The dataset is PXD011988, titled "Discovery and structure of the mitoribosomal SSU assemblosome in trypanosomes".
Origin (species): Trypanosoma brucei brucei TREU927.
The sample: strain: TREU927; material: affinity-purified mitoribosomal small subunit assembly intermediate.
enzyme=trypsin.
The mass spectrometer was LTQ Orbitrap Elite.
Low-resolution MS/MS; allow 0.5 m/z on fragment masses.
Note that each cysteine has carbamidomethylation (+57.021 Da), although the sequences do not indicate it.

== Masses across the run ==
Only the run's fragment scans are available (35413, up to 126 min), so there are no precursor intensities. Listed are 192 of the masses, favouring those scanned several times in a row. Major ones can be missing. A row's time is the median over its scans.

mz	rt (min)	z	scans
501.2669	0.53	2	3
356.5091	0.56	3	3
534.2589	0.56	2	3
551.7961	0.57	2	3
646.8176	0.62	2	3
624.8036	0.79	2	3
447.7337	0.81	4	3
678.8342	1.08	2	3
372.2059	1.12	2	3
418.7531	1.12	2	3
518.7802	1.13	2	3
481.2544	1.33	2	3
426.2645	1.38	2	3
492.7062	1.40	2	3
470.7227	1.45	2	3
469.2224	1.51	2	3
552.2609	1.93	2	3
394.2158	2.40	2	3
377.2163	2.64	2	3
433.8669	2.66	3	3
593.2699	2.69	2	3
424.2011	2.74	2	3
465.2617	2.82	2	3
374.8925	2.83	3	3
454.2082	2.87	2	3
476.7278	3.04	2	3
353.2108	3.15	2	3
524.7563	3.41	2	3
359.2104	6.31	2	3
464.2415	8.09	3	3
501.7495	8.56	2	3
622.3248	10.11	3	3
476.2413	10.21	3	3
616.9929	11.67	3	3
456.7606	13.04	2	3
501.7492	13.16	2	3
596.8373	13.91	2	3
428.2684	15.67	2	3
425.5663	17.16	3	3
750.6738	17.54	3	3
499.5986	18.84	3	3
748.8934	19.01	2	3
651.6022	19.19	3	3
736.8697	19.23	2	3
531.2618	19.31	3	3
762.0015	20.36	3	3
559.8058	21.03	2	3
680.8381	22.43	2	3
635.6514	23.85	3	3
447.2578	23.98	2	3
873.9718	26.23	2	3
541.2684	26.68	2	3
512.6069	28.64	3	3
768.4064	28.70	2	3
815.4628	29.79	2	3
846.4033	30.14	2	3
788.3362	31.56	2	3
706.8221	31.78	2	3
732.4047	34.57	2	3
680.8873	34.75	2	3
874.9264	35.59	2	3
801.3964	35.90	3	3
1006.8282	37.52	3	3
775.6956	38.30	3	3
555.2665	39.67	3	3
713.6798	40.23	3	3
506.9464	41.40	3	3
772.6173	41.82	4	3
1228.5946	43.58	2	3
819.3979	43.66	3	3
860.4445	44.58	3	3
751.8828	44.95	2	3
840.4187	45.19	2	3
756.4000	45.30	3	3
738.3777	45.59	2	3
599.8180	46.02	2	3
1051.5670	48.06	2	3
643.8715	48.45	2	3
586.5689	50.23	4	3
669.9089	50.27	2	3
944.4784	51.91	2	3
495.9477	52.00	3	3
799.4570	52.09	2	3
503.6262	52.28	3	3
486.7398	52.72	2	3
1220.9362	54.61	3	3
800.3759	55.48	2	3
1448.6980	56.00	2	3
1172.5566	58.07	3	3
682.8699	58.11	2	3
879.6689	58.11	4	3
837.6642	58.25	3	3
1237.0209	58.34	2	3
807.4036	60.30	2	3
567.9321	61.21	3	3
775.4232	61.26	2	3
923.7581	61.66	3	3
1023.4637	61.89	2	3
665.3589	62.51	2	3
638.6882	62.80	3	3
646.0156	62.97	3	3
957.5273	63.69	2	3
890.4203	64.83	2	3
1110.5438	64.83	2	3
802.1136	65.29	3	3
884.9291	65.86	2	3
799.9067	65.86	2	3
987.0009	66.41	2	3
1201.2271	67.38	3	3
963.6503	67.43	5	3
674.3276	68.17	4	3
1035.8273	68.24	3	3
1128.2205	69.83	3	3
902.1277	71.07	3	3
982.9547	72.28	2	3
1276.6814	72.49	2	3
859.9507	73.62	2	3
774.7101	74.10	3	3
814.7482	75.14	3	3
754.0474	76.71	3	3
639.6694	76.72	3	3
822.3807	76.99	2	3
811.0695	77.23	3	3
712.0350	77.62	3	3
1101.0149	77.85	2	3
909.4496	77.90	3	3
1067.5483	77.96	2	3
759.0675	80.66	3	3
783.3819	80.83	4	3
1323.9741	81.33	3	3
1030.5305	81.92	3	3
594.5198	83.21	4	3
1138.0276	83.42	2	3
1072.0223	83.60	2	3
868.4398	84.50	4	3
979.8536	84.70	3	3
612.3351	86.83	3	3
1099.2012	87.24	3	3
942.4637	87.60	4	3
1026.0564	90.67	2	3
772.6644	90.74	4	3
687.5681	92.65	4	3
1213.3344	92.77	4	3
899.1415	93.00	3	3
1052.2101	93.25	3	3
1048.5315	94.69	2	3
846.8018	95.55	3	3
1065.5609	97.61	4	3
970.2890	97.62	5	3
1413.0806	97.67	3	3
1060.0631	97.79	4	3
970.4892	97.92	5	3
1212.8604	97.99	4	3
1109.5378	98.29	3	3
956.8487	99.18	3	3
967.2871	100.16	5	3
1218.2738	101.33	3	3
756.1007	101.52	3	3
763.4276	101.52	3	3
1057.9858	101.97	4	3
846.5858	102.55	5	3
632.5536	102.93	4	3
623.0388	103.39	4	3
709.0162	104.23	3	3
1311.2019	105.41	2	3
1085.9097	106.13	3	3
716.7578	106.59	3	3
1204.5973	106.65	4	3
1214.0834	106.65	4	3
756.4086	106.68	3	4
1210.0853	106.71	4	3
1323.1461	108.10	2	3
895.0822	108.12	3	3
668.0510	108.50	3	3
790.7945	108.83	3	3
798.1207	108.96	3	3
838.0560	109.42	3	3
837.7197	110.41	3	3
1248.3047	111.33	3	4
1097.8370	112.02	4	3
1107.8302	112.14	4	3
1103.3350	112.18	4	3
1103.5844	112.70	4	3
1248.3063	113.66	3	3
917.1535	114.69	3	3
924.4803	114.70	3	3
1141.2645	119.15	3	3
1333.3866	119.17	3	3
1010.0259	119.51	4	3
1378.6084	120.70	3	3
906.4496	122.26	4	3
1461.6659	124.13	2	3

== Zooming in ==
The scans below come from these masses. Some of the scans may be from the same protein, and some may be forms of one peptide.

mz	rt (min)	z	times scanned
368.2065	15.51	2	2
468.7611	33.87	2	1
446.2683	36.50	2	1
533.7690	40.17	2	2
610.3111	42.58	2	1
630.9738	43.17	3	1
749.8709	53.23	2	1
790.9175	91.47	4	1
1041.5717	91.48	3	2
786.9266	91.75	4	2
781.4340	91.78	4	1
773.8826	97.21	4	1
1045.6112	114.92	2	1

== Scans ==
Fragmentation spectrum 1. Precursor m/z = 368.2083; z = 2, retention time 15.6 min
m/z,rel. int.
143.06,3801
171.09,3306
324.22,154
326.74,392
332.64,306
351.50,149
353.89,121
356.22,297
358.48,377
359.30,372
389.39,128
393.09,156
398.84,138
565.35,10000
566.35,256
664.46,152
Peak annotations: 565.35 [y5], 332.64 [y6++ +V], 171.09 [b2 +AV], 143.06 [a2], 566.35 [y5 isotope]
ID: AVGDVFK
Match probability: 80%

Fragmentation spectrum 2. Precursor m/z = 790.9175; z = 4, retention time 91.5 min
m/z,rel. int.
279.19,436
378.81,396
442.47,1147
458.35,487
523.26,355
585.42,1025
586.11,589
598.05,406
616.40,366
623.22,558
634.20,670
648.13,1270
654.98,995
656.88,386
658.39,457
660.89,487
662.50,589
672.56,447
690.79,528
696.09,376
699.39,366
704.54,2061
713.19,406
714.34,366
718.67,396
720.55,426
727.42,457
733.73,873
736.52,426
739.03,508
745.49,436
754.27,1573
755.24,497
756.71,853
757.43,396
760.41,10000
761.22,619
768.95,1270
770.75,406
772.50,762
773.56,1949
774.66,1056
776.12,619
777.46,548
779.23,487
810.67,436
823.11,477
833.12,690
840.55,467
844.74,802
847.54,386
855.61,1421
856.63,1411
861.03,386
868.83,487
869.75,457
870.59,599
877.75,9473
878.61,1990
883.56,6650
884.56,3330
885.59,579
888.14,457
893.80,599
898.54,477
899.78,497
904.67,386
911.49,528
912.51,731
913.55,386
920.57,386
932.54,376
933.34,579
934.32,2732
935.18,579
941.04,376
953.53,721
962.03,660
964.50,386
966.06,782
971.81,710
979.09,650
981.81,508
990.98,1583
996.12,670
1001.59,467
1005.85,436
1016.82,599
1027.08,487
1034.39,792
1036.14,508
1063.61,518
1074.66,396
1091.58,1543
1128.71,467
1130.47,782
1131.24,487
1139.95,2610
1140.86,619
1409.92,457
Peak annotations: 672.56 [y6], 773.56 [y7 +T], 844.74 [y8 +A], 877.75 [y16++], 934.32 [y17++ +L], 990.98 [y18++ +L], 1091.58 [y20++ +NS], 1139.95 [y21++ +P], 883.56 [b7], 442.47 [b7++], 648.13 [b11++], 704.54 [b12++ +L], 855.61 [a7], 774.66 [y7 isotope], 884.56 [b7 isotope]
ID: FGRPYYVPNSLLPAYVNLVDATTIALVR plus a calcium ion in place of two protons (+37.947 Da), site not determined
Match probability: 40%

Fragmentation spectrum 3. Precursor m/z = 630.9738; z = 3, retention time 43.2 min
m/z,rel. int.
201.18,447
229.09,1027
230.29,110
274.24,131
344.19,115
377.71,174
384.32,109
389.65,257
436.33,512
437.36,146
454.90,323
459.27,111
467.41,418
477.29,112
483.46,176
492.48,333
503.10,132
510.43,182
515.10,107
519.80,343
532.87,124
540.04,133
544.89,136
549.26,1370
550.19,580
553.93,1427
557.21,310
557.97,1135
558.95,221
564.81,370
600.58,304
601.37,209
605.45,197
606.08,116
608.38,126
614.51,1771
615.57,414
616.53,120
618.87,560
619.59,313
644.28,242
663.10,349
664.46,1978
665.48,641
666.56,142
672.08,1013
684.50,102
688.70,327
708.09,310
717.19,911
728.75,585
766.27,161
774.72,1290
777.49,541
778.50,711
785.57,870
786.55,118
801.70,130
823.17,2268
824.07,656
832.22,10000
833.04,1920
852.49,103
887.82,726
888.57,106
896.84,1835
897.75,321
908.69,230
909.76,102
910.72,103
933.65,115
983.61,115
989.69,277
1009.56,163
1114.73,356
Peak annotations: 436.33 [y3 +CTR], 664.46 [y5 +DL], 777.49 [y6 +L], 908.69 [y7 +M], 454.90 [y7++], 553.93 [y9++ +PT], 688.70 [y11++ +RI], 717.19 [y12++ +G], 774.72 [y13++ +D], 832.22 [y14++ +D], 896.84 [y15++ +E], 229.09 [b2 +VE], 785.57 [b7], 492.48 [b9++ +PT], 1114.73 [b10 +M], 557.97 [b10++], 614.51 [b11++ +L], 672.08 [b12++ +D], 728.75 [b13++ +L], 823.17 [y14-H2O++], 201.18 [a2], 437.36 [y3 isotope], 665.48 [y5 isotope], 786.55 [b7 isotope], 909.76 [y7 isotope]
ID: VEDDGRIPTMLDLCTR
Match probability: 99%

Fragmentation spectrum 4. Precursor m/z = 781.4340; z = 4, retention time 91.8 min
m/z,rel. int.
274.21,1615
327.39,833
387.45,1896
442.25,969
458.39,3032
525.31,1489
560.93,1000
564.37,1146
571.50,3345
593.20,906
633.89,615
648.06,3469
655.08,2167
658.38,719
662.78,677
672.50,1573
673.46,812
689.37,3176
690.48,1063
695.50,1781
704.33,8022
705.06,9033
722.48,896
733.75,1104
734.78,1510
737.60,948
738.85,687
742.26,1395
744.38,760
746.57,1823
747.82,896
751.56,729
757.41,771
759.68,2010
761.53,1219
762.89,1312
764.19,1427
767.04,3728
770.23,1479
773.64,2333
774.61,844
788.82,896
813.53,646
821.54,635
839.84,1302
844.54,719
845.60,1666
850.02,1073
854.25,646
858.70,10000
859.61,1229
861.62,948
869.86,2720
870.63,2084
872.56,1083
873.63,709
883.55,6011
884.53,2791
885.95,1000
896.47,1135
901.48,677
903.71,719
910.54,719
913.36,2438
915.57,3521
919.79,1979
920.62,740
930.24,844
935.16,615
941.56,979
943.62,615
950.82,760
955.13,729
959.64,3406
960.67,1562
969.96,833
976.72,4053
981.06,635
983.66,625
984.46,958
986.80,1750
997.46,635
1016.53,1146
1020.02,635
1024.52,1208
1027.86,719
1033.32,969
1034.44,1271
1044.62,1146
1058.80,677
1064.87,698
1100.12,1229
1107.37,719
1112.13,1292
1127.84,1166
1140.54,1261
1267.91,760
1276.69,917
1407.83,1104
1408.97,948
Peak annotations: 274.21 [y2 +VR], 571.50 [y5 +IAL], 672.50 [y6 +T], 773.64 [y7 +T], 844.54 [y8 +A], 959.64 [y9 +D], 1058.80 [y10 +V], 858.70 [y16++], 883.55 [b7], 442.25 [b7++], 648.06 [b11++], 1407.83 [b12 +L], 704.33 [b12++], 788.82 [b14++ +PA], 919.79 [b16++ +YV], 976.72 [b17++ +N], 1033.32 [b18++ +L], 1140.54 [b20++ +VD], 910.54 [b16-H2O++], 387.45 [y3 or y7++], 458.39 [y4 or b4], 1276.69 [b23++ or b11-H2O], 673.46 [y6 isotope], 884.53 [b7 isotope], 960.67 [y9 isotope], 1408.97 [b12 isotope]
ID: FGRPYYVPNSLLPAYVNLVDATTIALVR
Match probability: 99%

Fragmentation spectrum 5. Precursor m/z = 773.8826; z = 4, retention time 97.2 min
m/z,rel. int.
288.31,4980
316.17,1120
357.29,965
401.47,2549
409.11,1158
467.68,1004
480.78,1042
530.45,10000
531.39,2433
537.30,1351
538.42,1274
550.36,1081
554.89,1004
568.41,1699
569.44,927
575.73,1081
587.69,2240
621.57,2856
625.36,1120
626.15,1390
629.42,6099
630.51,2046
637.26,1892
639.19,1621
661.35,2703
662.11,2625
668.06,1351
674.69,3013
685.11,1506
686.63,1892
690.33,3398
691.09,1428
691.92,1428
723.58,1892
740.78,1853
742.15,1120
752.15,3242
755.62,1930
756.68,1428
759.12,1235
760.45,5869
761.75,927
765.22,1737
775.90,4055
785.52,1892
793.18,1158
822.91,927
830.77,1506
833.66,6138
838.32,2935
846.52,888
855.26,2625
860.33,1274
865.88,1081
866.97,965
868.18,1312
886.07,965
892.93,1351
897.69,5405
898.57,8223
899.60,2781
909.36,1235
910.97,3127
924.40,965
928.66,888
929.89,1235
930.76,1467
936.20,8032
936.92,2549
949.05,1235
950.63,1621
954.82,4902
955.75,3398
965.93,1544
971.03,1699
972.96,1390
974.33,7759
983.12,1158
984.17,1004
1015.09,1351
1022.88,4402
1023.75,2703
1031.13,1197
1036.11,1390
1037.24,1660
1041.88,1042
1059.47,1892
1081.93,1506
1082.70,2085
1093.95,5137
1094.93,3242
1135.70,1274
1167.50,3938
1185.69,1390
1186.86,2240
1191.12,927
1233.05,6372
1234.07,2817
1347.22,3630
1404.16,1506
Peak annotations: 288.31 [y2 +LR], 401.47 [y3 +L], 530.45 [y4 +E], 629.42 [y5 +V], 760.45 [y6 +M], 1022.88 [y8 +DF], 1185.69 [y9 +Y], 1135.70 [b11], 568.41 [b11++], 690.33 [b13++ +WG], 740.78 [b14++ +T], 833.66 [b16++ +GE], 954.82 [b18++ +EL], 1036.11 [b19++ +Y], 1093.95 [b20++ +D], 1167.50 [b21++ +F], 1233.05 [b22++ +M], 936.20 [b25+++ +VEL], 531.39 [y4 isotope], 630.51 [y5 isotope], 1023.75 [y8 isotope]
ID: HAIGVNHSTAFWGTGEELYDFMVELLR
Match probability: 90%

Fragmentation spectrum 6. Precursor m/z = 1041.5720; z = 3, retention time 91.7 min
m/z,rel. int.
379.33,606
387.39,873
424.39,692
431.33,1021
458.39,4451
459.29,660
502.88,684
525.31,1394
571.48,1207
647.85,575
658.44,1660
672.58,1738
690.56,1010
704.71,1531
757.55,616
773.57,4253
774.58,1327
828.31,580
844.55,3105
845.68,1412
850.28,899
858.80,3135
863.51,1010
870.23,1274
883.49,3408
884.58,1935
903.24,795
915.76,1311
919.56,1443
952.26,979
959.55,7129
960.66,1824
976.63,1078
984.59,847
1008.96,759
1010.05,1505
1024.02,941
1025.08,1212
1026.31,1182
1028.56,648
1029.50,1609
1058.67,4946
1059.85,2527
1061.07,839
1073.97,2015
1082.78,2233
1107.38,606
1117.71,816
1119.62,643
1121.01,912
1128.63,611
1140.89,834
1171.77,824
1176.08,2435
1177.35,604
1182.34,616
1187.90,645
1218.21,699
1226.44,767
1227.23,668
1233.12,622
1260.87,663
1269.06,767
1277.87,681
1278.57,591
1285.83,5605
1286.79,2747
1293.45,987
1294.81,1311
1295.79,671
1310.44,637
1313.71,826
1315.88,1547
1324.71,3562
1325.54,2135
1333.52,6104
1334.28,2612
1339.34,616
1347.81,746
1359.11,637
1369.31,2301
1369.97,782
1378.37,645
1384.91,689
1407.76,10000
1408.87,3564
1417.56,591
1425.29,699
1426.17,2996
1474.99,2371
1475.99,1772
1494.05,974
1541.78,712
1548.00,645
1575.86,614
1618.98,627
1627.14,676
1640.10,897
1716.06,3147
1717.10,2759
The same neutral mass as scan 4, in a different charge state and at about the same time. Shared peaks include scan 4's b17++, y5, y6, y7, y8, y9, y10 and y16++.
Peak annotations: 387.39 [y3 +LVR], 458.39 [y4 +A], 571.48 [y5 +I], 672.58 [y6 +T], 773.57 [y7 +T], 844.55 [y8 +A], 959.55 [y9 +D], 1058.67 [y10 +V], 1171.77 [y11 +L], 1285.83 [y12 +N], 1384.91 [y13 +V], 1548.00 [y14 +Y], 1618.98 [y15 +A], 1716.06 [y16 +P], 858.80 [y16++], 1121.01 [y21++], 883.49 [b7], 1294.81 [b11], 647.85 [b11++], 1407.76 [b12 +L], 704.71 [b12++], 1575.86 [b14 +PA], 870.23 [b15++ +Y], 919.56 [b16++ +V], 976.63 [b17++ +N], 1082.78 [b19++ +LV], 1176.08 [b21++ +DA], 1226.44 [b22++ +T], 1425.29 [b26++], 1474.99 [b27++ +V], 1333.52 [y24++ or b24++], 459.29 [y4 isotope], 845.68 [y8 isotope], 884.58 [b7 isotope], 960.66 [y9 isotope], 1059.85 [y10 isotope], 1286.79 [y12 isotope], 1295.79 [b11 isotope], 1408.87 [b12 isotope], 1717.10 [y16 isotope]
ID: FGRPYYVPNSLLPAYVNLVDATTIALVR
Match probability: 99%

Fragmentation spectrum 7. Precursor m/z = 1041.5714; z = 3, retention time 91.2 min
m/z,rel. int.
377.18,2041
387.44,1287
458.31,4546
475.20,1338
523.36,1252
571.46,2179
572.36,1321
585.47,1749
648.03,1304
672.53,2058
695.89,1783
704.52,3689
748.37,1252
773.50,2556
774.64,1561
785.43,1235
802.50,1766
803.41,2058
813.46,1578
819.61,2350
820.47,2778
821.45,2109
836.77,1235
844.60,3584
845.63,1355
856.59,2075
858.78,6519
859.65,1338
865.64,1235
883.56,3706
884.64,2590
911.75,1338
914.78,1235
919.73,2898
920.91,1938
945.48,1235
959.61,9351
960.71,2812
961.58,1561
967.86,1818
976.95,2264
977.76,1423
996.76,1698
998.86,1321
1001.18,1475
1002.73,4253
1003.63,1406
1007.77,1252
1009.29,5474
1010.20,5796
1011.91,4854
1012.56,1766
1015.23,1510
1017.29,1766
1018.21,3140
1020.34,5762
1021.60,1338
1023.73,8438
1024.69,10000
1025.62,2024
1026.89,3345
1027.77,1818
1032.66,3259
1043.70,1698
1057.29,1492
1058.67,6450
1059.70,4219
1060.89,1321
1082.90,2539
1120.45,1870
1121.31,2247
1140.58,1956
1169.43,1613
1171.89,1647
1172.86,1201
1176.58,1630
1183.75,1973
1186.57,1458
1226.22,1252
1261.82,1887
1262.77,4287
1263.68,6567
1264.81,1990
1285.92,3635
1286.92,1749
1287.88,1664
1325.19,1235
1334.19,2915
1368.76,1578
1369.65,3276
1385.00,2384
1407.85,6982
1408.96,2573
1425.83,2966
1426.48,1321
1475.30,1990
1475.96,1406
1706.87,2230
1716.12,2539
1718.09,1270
Same precursor as scan 6 and at about the same time. Recurring here: that scan's y8, y9, y10, y11, y12, y13, y16 and y16++.
Peak annotations: 571.46 [y5], 672.53 [y6 +T], 773.50 [y7 +T], 844.60 [y8 +A], 959.61 [y9 +D], 1058.67 [y10 +V], 1171.89 [y11 +L], 1285.92 [y12 +N], 1385.00 [y13 +V], 1716.12 [y16 +PAY], 858.78 [y16++], 1015.23 [y19++ +SLL], 883.56 [b7], 648.03 [b11++], 1407.85 [b12 +L], 704.52 [b12++], 919.73 [b16++], 1082.90 [b19++ +NLV], 1226.22 [b22++ +DAT], 1368.76 [b25++ +TIA], 387.44 [y3 or y7++], 458.31 [b4 or y4], 845.63 [y8 isotope], 884.64 [b7 isotope], 960.71 [y9 isotope], 1059.70 [y10 isotope], 1172.86 [y11 isotope], 1286.92 [y12 isotope], 1408.96 [b12 isotope]
ID: FGRPYYVPNSLLPAYVNLVDATTIALVR
Match probability: 99%

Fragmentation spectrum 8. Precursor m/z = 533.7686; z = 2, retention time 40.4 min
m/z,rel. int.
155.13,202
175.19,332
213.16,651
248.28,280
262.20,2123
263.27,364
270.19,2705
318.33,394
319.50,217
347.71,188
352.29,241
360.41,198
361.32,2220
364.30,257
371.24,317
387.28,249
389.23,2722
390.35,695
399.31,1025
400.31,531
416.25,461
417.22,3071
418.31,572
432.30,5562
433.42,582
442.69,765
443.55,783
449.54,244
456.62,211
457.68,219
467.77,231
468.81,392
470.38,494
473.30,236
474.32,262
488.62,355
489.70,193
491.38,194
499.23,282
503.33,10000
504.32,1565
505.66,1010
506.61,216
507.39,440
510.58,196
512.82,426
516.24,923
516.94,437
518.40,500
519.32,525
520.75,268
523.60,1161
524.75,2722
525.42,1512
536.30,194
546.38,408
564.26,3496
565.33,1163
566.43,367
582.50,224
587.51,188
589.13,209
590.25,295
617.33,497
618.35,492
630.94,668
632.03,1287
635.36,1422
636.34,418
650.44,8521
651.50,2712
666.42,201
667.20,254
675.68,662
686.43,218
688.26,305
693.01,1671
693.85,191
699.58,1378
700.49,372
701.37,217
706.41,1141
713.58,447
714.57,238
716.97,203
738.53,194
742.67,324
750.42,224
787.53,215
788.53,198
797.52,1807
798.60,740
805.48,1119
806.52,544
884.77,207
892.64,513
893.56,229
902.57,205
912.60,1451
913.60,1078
Peak annotations: 175.19 [y1 +R], 262.20 [y2 +S], 361.32 [y3 +V], 432.30 [y4 +A], 503.33 [y5 +A], 650.44 [y6 +F], 797.52 [y7 +F], 912.60 [y8 +D], 505.66 [y9++ +P], 155.13 [b2 +GP], 270.19 [b3 +D], 417.22 [b4 +F], 564.26 [b5 +F], 635.36 [b6 +A], 706.41 [b7 +A], 805.48 [b8 +V], 546.38 [b5-H2O], 617.33 [b6-H2O], 787.53 [b8-H2O], 389.23 [a4], 399.31 [b4-H2O or y7++], 524.75 [prec-H2O++], 418.31 [b4 isotope], 433.42 [y4 isotope], 504.32 [y5 isotope], 565.33 [b5 isotope], 636.34 [b6 isotope], 651.50 [y6 isotope], 798.60 [y7 isotope], 806.52 [b8 isotope], 913.60 [y8 isotope]
ID: GPDFFAAVSR
Match probability: 99%

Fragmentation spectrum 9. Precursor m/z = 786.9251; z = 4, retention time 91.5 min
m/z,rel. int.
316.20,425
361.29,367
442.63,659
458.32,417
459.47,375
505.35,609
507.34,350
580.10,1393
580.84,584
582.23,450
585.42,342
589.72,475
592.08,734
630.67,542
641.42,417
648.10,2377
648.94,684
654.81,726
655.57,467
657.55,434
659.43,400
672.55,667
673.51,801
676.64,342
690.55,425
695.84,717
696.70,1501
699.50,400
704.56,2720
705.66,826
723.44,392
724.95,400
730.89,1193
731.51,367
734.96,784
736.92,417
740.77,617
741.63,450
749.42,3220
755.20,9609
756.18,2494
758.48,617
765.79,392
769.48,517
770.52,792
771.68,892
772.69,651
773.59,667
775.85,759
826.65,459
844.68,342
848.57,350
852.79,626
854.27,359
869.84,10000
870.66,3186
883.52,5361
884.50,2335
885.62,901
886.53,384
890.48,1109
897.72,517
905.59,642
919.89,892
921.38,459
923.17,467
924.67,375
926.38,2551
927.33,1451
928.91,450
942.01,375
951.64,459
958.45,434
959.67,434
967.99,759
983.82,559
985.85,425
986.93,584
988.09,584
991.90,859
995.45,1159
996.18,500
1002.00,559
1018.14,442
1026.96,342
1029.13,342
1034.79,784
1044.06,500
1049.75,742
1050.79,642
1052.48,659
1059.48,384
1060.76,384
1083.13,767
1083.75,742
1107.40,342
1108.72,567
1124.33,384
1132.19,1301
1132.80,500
Peak annotations: none
ID: not identified

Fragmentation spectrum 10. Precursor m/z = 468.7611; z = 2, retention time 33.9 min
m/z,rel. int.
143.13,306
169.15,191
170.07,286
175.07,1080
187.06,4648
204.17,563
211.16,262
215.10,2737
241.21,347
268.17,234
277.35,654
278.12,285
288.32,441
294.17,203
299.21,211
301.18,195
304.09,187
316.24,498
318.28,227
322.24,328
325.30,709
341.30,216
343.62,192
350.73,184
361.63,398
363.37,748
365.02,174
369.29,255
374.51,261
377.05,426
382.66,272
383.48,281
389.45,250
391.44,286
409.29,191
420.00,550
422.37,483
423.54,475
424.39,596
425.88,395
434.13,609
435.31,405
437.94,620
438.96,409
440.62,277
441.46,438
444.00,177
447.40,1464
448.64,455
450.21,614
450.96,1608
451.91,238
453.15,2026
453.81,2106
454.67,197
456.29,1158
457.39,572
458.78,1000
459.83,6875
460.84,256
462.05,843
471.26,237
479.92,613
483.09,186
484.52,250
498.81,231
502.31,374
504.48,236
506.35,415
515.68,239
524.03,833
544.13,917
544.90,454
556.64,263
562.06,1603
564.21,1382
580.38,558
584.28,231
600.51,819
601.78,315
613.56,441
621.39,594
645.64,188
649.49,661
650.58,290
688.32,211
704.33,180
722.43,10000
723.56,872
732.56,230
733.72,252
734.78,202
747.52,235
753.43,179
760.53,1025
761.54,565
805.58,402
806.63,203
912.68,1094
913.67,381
Peak annotations: 175.07 [y1 +R], 506.35 [y4 +AFL], 722.43 [y6 +TD], 215.10 [b2 +TI], 316.24 [b3 +T], 502.31 [b5 +DA], 187.06 [a2], 459.83 [prec-H2O++], 723.56 [y6 isotope]
ID: TITDAFLR
Match probability: 99%

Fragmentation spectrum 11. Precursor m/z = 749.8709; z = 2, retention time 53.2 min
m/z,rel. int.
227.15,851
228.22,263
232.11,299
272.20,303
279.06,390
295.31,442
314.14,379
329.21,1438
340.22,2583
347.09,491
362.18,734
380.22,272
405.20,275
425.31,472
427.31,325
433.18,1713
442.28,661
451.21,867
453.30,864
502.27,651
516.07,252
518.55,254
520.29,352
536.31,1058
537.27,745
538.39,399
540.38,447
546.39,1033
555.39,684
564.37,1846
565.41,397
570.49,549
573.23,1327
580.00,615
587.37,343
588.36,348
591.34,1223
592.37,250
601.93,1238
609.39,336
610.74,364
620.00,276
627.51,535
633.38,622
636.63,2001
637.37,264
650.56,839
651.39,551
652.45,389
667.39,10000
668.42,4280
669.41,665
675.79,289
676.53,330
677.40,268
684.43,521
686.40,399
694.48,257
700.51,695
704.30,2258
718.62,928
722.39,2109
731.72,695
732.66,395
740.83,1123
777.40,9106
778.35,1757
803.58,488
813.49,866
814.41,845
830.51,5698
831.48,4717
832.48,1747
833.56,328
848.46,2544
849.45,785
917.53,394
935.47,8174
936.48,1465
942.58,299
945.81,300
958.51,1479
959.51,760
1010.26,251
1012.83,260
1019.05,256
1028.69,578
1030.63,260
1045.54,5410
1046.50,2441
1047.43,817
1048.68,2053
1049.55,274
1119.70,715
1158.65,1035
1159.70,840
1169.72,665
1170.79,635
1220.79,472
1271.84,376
Peak annotations: 232.11 [y2 +GR], 777.40 [y7], 848.46 [y8 +A], 935.47 [y9 +S], 1048.68 [y10 +I], 1119.70 [y11 +A], 684.43 [y13++ +FT], 279.06 [b2 +MF], 380.22 [b3 +T], 451.21 [b4 +A], 564.37 [b5 +I], 651.39 [b6 +S], 722.39 [b7 +A], 329.21 [y3-H2O], 917.53 [y9-H2O], 1030.63 [y10-H2O], 601.93 [y12-H2O++], 362.18 [b3-H2O], 433.18 [b4-H2O], 546.39 [b5-H2O], 633.38 [b6-H2O], 704.30 [b7-H2O], 536.31 [a5], 740.83 [prec-H2O++], 565.41 [b5 isotope], 778.35 [y7 isotope], 849.45 [y8 isotope], 936.48 [y9 isotope], 1049.55 [y10 isotope]
ID: MFTAISAPFSVDGR
Match probability: 99%

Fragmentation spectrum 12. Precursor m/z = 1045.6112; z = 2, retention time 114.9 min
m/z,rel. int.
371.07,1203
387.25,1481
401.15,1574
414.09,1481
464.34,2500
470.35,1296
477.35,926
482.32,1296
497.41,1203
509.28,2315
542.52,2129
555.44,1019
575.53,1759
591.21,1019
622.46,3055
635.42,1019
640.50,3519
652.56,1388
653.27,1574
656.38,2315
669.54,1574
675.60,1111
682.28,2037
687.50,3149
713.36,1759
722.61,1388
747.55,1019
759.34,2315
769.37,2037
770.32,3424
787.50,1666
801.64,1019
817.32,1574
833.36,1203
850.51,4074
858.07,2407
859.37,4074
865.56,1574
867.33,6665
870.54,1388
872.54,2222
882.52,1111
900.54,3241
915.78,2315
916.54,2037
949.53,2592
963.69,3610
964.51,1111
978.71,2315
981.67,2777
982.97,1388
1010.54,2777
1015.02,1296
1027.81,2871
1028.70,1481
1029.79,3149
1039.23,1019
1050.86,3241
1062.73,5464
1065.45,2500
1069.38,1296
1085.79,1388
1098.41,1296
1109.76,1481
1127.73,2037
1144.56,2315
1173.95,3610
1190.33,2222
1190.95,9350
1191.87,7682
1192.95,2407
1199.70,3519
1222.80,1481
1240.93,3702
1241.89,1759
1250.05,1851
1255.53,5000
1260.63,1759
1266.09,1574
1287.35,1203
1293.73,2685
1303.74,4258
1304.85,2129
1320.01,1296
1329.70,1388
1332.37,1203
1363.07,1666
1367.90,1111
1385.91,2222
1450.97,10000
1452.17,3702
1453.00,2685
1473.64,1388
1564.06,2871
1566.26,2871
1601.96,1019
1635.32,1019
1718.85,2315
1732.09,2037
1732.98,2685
Peak annotations: 575.53 [y5], 722.61 [y6 +F], 850.51 [y7 +Q], 963.69 [y8 +L], 1062.73 [y9 +V], 1190.95 [y10 +Q], 1303.74 [y11 +I], 652.56 [y11++], 1450.97 [y12 +F], 1564.06 [y13 +L], 1732.09 [y15 +PA], 640.50 [b7], 787.50 [b8 +F], 900.54 [b9 +I], 1127.73 [b11 +QV], 1240.93 [b12 +L], 509.28 [b6-H2O], 622.46 [b7-H2O], 882.52 [b9-H2O], 1109.76 [b11-H2O], 1222.80 [b12-H2O], 964.51 [y8 isotope], 1191.87 [y10 isotope], 1241.89 [b12 isotope], 1304.85 [y11 isotope], 1452.17 [y12 isotope], 1732.98 [y15 isotope]
ID: LSASPALFIQVLQFMALIK
Match probability: 99%

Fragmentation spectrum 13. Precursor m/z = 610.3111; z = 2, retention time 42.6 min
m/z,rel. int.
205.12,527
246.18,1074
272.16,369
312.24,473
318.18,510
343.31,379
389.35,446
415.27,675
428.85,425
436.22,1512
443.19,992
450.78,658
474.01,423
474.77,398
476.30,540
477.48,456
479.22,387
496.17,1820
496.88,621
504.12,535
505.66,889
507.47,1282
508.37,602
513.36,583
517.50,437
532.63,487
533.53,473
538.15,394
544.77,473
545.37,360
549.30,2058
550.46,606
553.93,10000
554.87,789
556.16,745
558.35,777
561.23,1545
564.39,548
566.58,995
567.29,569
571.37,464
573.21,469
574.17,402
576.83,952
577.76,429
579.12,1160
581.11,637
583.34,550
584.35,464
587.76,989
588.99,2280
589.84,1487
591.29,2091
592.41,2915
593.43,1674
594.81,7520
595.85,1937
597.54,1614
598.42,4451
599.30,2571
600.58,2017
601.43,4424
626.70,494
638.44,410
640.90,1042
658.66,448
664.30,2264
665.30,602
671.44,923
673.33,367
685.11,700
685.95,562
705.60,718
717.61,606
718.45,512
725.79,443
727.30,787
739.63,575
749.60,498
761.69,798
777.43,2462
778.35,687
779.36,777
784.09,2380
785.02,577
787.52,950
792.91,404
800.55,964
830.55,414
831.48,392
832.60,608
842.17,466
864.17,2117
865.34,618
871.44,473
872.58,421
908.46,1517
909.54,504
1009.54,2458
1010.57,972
Against scan 3, the neutral mass is about 671.29 Da lighter. The peaks in common include that scan's y3, y5, y6, y7 and y9++. Shifted by that mass: scan 3's b10 to 443.19 (b4 here).
Peak annotations: 436.22 [y3 +CTR], 549.30 [y4 +L], 664.30 [y5 +D], 777.43 [y6 +L], 908.46 [y7 +M], 1009.54 [y8 +T], 553.93 [y9++ +P], 312.24 [b3 +IPT], 443.19 [b4 +M], 671.44 [b6 +LD], 415.27 [a4], 601.43 [prec-H2O++], 550.46 [y4 isotope], 665.30 [y5 isotope], 778.35 [y6 isotope], 909.54 [y7 isotope], 1010.57 [y8 isotope]
ID: IPTMLDLCTR
Match probability: 99%

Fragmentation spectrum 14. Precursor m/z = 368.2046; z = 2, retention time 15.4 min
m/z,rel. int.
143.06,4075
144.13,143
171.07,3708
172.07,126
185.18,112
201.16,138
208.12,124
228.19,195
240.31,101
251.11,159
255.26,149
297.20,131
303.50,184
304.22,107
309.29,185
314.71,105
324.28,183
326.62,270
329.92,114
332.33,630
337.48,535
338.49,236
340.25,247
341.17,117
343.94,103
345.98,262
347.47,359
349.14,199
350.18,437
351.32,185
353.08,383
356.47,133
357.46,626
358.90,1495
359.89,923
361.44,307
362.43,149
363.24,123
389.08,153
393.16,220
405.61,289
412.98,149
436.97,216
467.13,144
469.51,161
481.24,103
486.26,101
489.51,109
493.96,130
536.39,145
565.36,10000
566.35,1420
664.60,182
Peak annotations: 393.16 [y3 +VFK], 565.36 [y5 +GD], 171.07 [b2 +AV], 143.06 [a2], 358.90 [prec-H2O++], 566.35 [y5 isotope]
ID: AVGDVFK
Match probability: 65%

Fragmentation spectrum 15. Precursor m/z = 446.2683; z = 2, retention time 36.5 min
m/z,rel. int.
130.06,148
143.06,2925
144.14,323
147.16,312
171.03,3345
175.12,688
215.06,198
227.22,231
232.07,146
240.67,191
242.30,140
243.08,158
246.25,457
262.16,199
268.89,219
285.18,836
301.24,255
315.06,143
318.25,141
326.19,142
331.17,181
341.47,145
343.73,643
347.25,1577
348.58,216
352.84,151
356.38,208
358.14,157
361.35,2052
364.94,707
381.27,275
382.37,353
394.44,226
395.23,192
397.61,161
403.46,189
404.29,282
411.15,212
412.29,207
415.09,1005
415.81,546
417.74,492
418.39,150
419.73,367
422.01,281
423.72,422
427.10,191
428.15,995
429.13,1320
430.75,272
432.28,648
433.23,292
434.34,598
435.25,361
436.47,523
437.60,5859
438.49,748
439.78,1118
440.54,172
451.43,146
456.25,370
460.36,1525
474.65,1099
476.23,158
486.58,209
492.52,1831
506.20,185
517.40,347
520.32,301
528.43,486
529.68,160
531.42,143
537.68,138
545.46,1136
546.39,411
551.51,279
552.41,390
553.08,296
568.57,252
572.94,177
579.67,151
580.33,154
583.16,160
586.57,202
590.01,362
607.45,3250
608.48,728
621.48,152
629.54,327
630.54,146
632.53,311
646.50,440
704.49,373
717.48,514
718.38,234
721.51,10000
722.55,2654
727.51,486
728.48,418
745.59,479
Peak annotations: 147.16 [y1 +K], 246.25 [y2 +V], 347.25 [y3 +T], 460.36 [y4 +L], 607.45 [y5 +F], 721.51 [y6 +N], 361.35 [y6++], 171.03 [b2 +GL], 285.18 [b3 +N], 432.28 [b4 +F], 545.46 [b5 +L], 704.49 [y6-NH3], 727.51 [b7-H2O], 143.06 [a2], 437.60 [prec-H2O++], 546.39 [b5 isotope], 608.48 [y5 isotope], 722.55 [y6 isotope]
ID: GLNFLTVK
Match probability: 99%

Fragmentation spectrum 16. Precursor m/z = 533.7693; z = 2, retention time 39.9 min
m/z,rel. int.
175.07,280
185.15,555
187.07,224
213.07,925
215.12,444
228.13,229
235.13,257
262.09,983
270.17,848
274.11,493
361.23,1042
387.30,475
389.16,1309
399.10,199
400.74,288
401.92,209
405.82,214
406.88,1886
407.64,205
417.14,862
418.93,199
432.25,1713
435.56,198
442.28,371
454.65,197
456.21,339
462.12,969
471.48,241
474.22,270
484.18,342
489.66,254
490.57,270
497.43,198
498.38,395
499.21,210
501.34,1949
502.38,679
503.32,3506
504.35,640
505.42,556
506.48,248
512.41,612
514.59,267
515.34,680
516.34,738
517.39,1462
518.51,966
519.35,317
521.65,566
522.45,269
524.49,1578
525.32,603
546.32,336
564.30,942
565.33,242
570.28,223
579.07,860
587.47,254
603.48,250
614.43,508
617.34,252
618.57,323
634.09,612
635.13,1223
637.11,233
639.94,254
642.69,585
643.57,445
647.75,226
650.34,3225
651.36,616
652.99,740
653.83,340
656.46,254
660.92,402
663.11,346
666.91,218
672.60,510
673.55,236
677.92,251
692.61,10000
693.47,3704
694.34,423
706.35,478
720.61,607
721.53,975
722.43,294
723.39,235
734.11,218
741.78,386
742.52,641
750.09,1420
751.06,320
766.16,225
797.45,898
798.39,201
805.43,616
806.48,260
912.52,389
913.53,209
Same precursor as scan 8. Shared peaks include scan 8's y1, y2, y3, y4, y5, y6, y7 and y8.
Peak annotations: 175.07 [y1 +R], 262.09 [y2 +S], 361.23 [y3 +V], 432.25 [y4 +A], 503.32 [y5 +A], 650.34 [y6 +F], 797.45 [y7 +F], 912.52 [y8 +D], 270.17 [b3 +GPD], 417.14 [b4 +F], 564.30 [b5 +F], 635.13 [b6 +A], 706.35 [b7 +A], 805.43 [b8 +V], 399.10 [b4-H2O], 546.32 [b5-H2O], 617.34 [b6-H2O], 389.16 [a4], 504.35 [y5 isotope], 565.33 [b5 isotope], 651.36 [y6 isotope], 798.39 [y7 isotope], 806.48 [b8 isotope], 913.53 [y8 isotope]
ID: GPDFFAAVSR
Match probability: 99%

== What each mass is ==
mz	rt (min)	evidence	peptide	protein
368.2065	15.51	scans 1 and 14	AVGDVFK (uncertain)	Uncharacterized protein (Q386Z1), if the peptide is right
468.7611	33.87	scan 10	TITDAFLR	Uncharacterized protein (Q386Z1)
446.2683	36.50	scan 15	GLNFLTVK	Uncharacterized protein (Q386Z1)
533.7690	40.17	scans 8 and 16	GPDFFAAVSR	Uncharacterized protein (Q386Z1)
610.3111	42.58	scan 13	IPTMLDLCTR	Uncharacterized protein (Q386Z1)
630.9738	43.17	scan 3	VEDDGRIPTMLDLCTR	Uncharacterized protein (Q386Z1)
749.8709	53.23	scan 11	MFTAISAPFSVDGR	Uncharacterized protein (Q386Z1)
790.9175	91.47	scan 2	FGRPYYVPNSLLPAYVNLVDATTIALVR with a calcium ion in place of two protons (+37.947 Da) (unlocalised) (only a guess)	Uncharacterized protein (Q386Z1), if the peptide is right
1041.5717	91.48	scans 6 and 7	FGRPYYVPNSLLPAYVNLVDATTIALVR	Uncharacterized protein (Q386Z1)
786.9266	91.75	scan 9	unassigned	-
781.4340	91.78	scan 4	FGRPYYVPNSLLPAYVNLVDATTIALVR	Uncharacterized protein (Q386Z1)
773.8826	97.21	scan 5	HAIGVNHSTAFWGTGEELYDFMVELLR	Uncharacterized protein (Q386Z1)
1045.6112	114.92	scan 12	LSASPALFIQVLQFMALIK	Uncharacterized protein (Q386Z1)

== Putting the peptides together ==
- Scans 3, 4, 5, 6, 7, 8, 10, 11, 12, 13, 15 and 16: 9 peptides of Uncharacterized protein (Tb11.55.0016, Q386Z1). These scans cover residues 202-223, 227-254, 260-278, 301-343, 369-376 and 424-433 of its 831 residues. Scans 1, 2 and 14 may belong here too.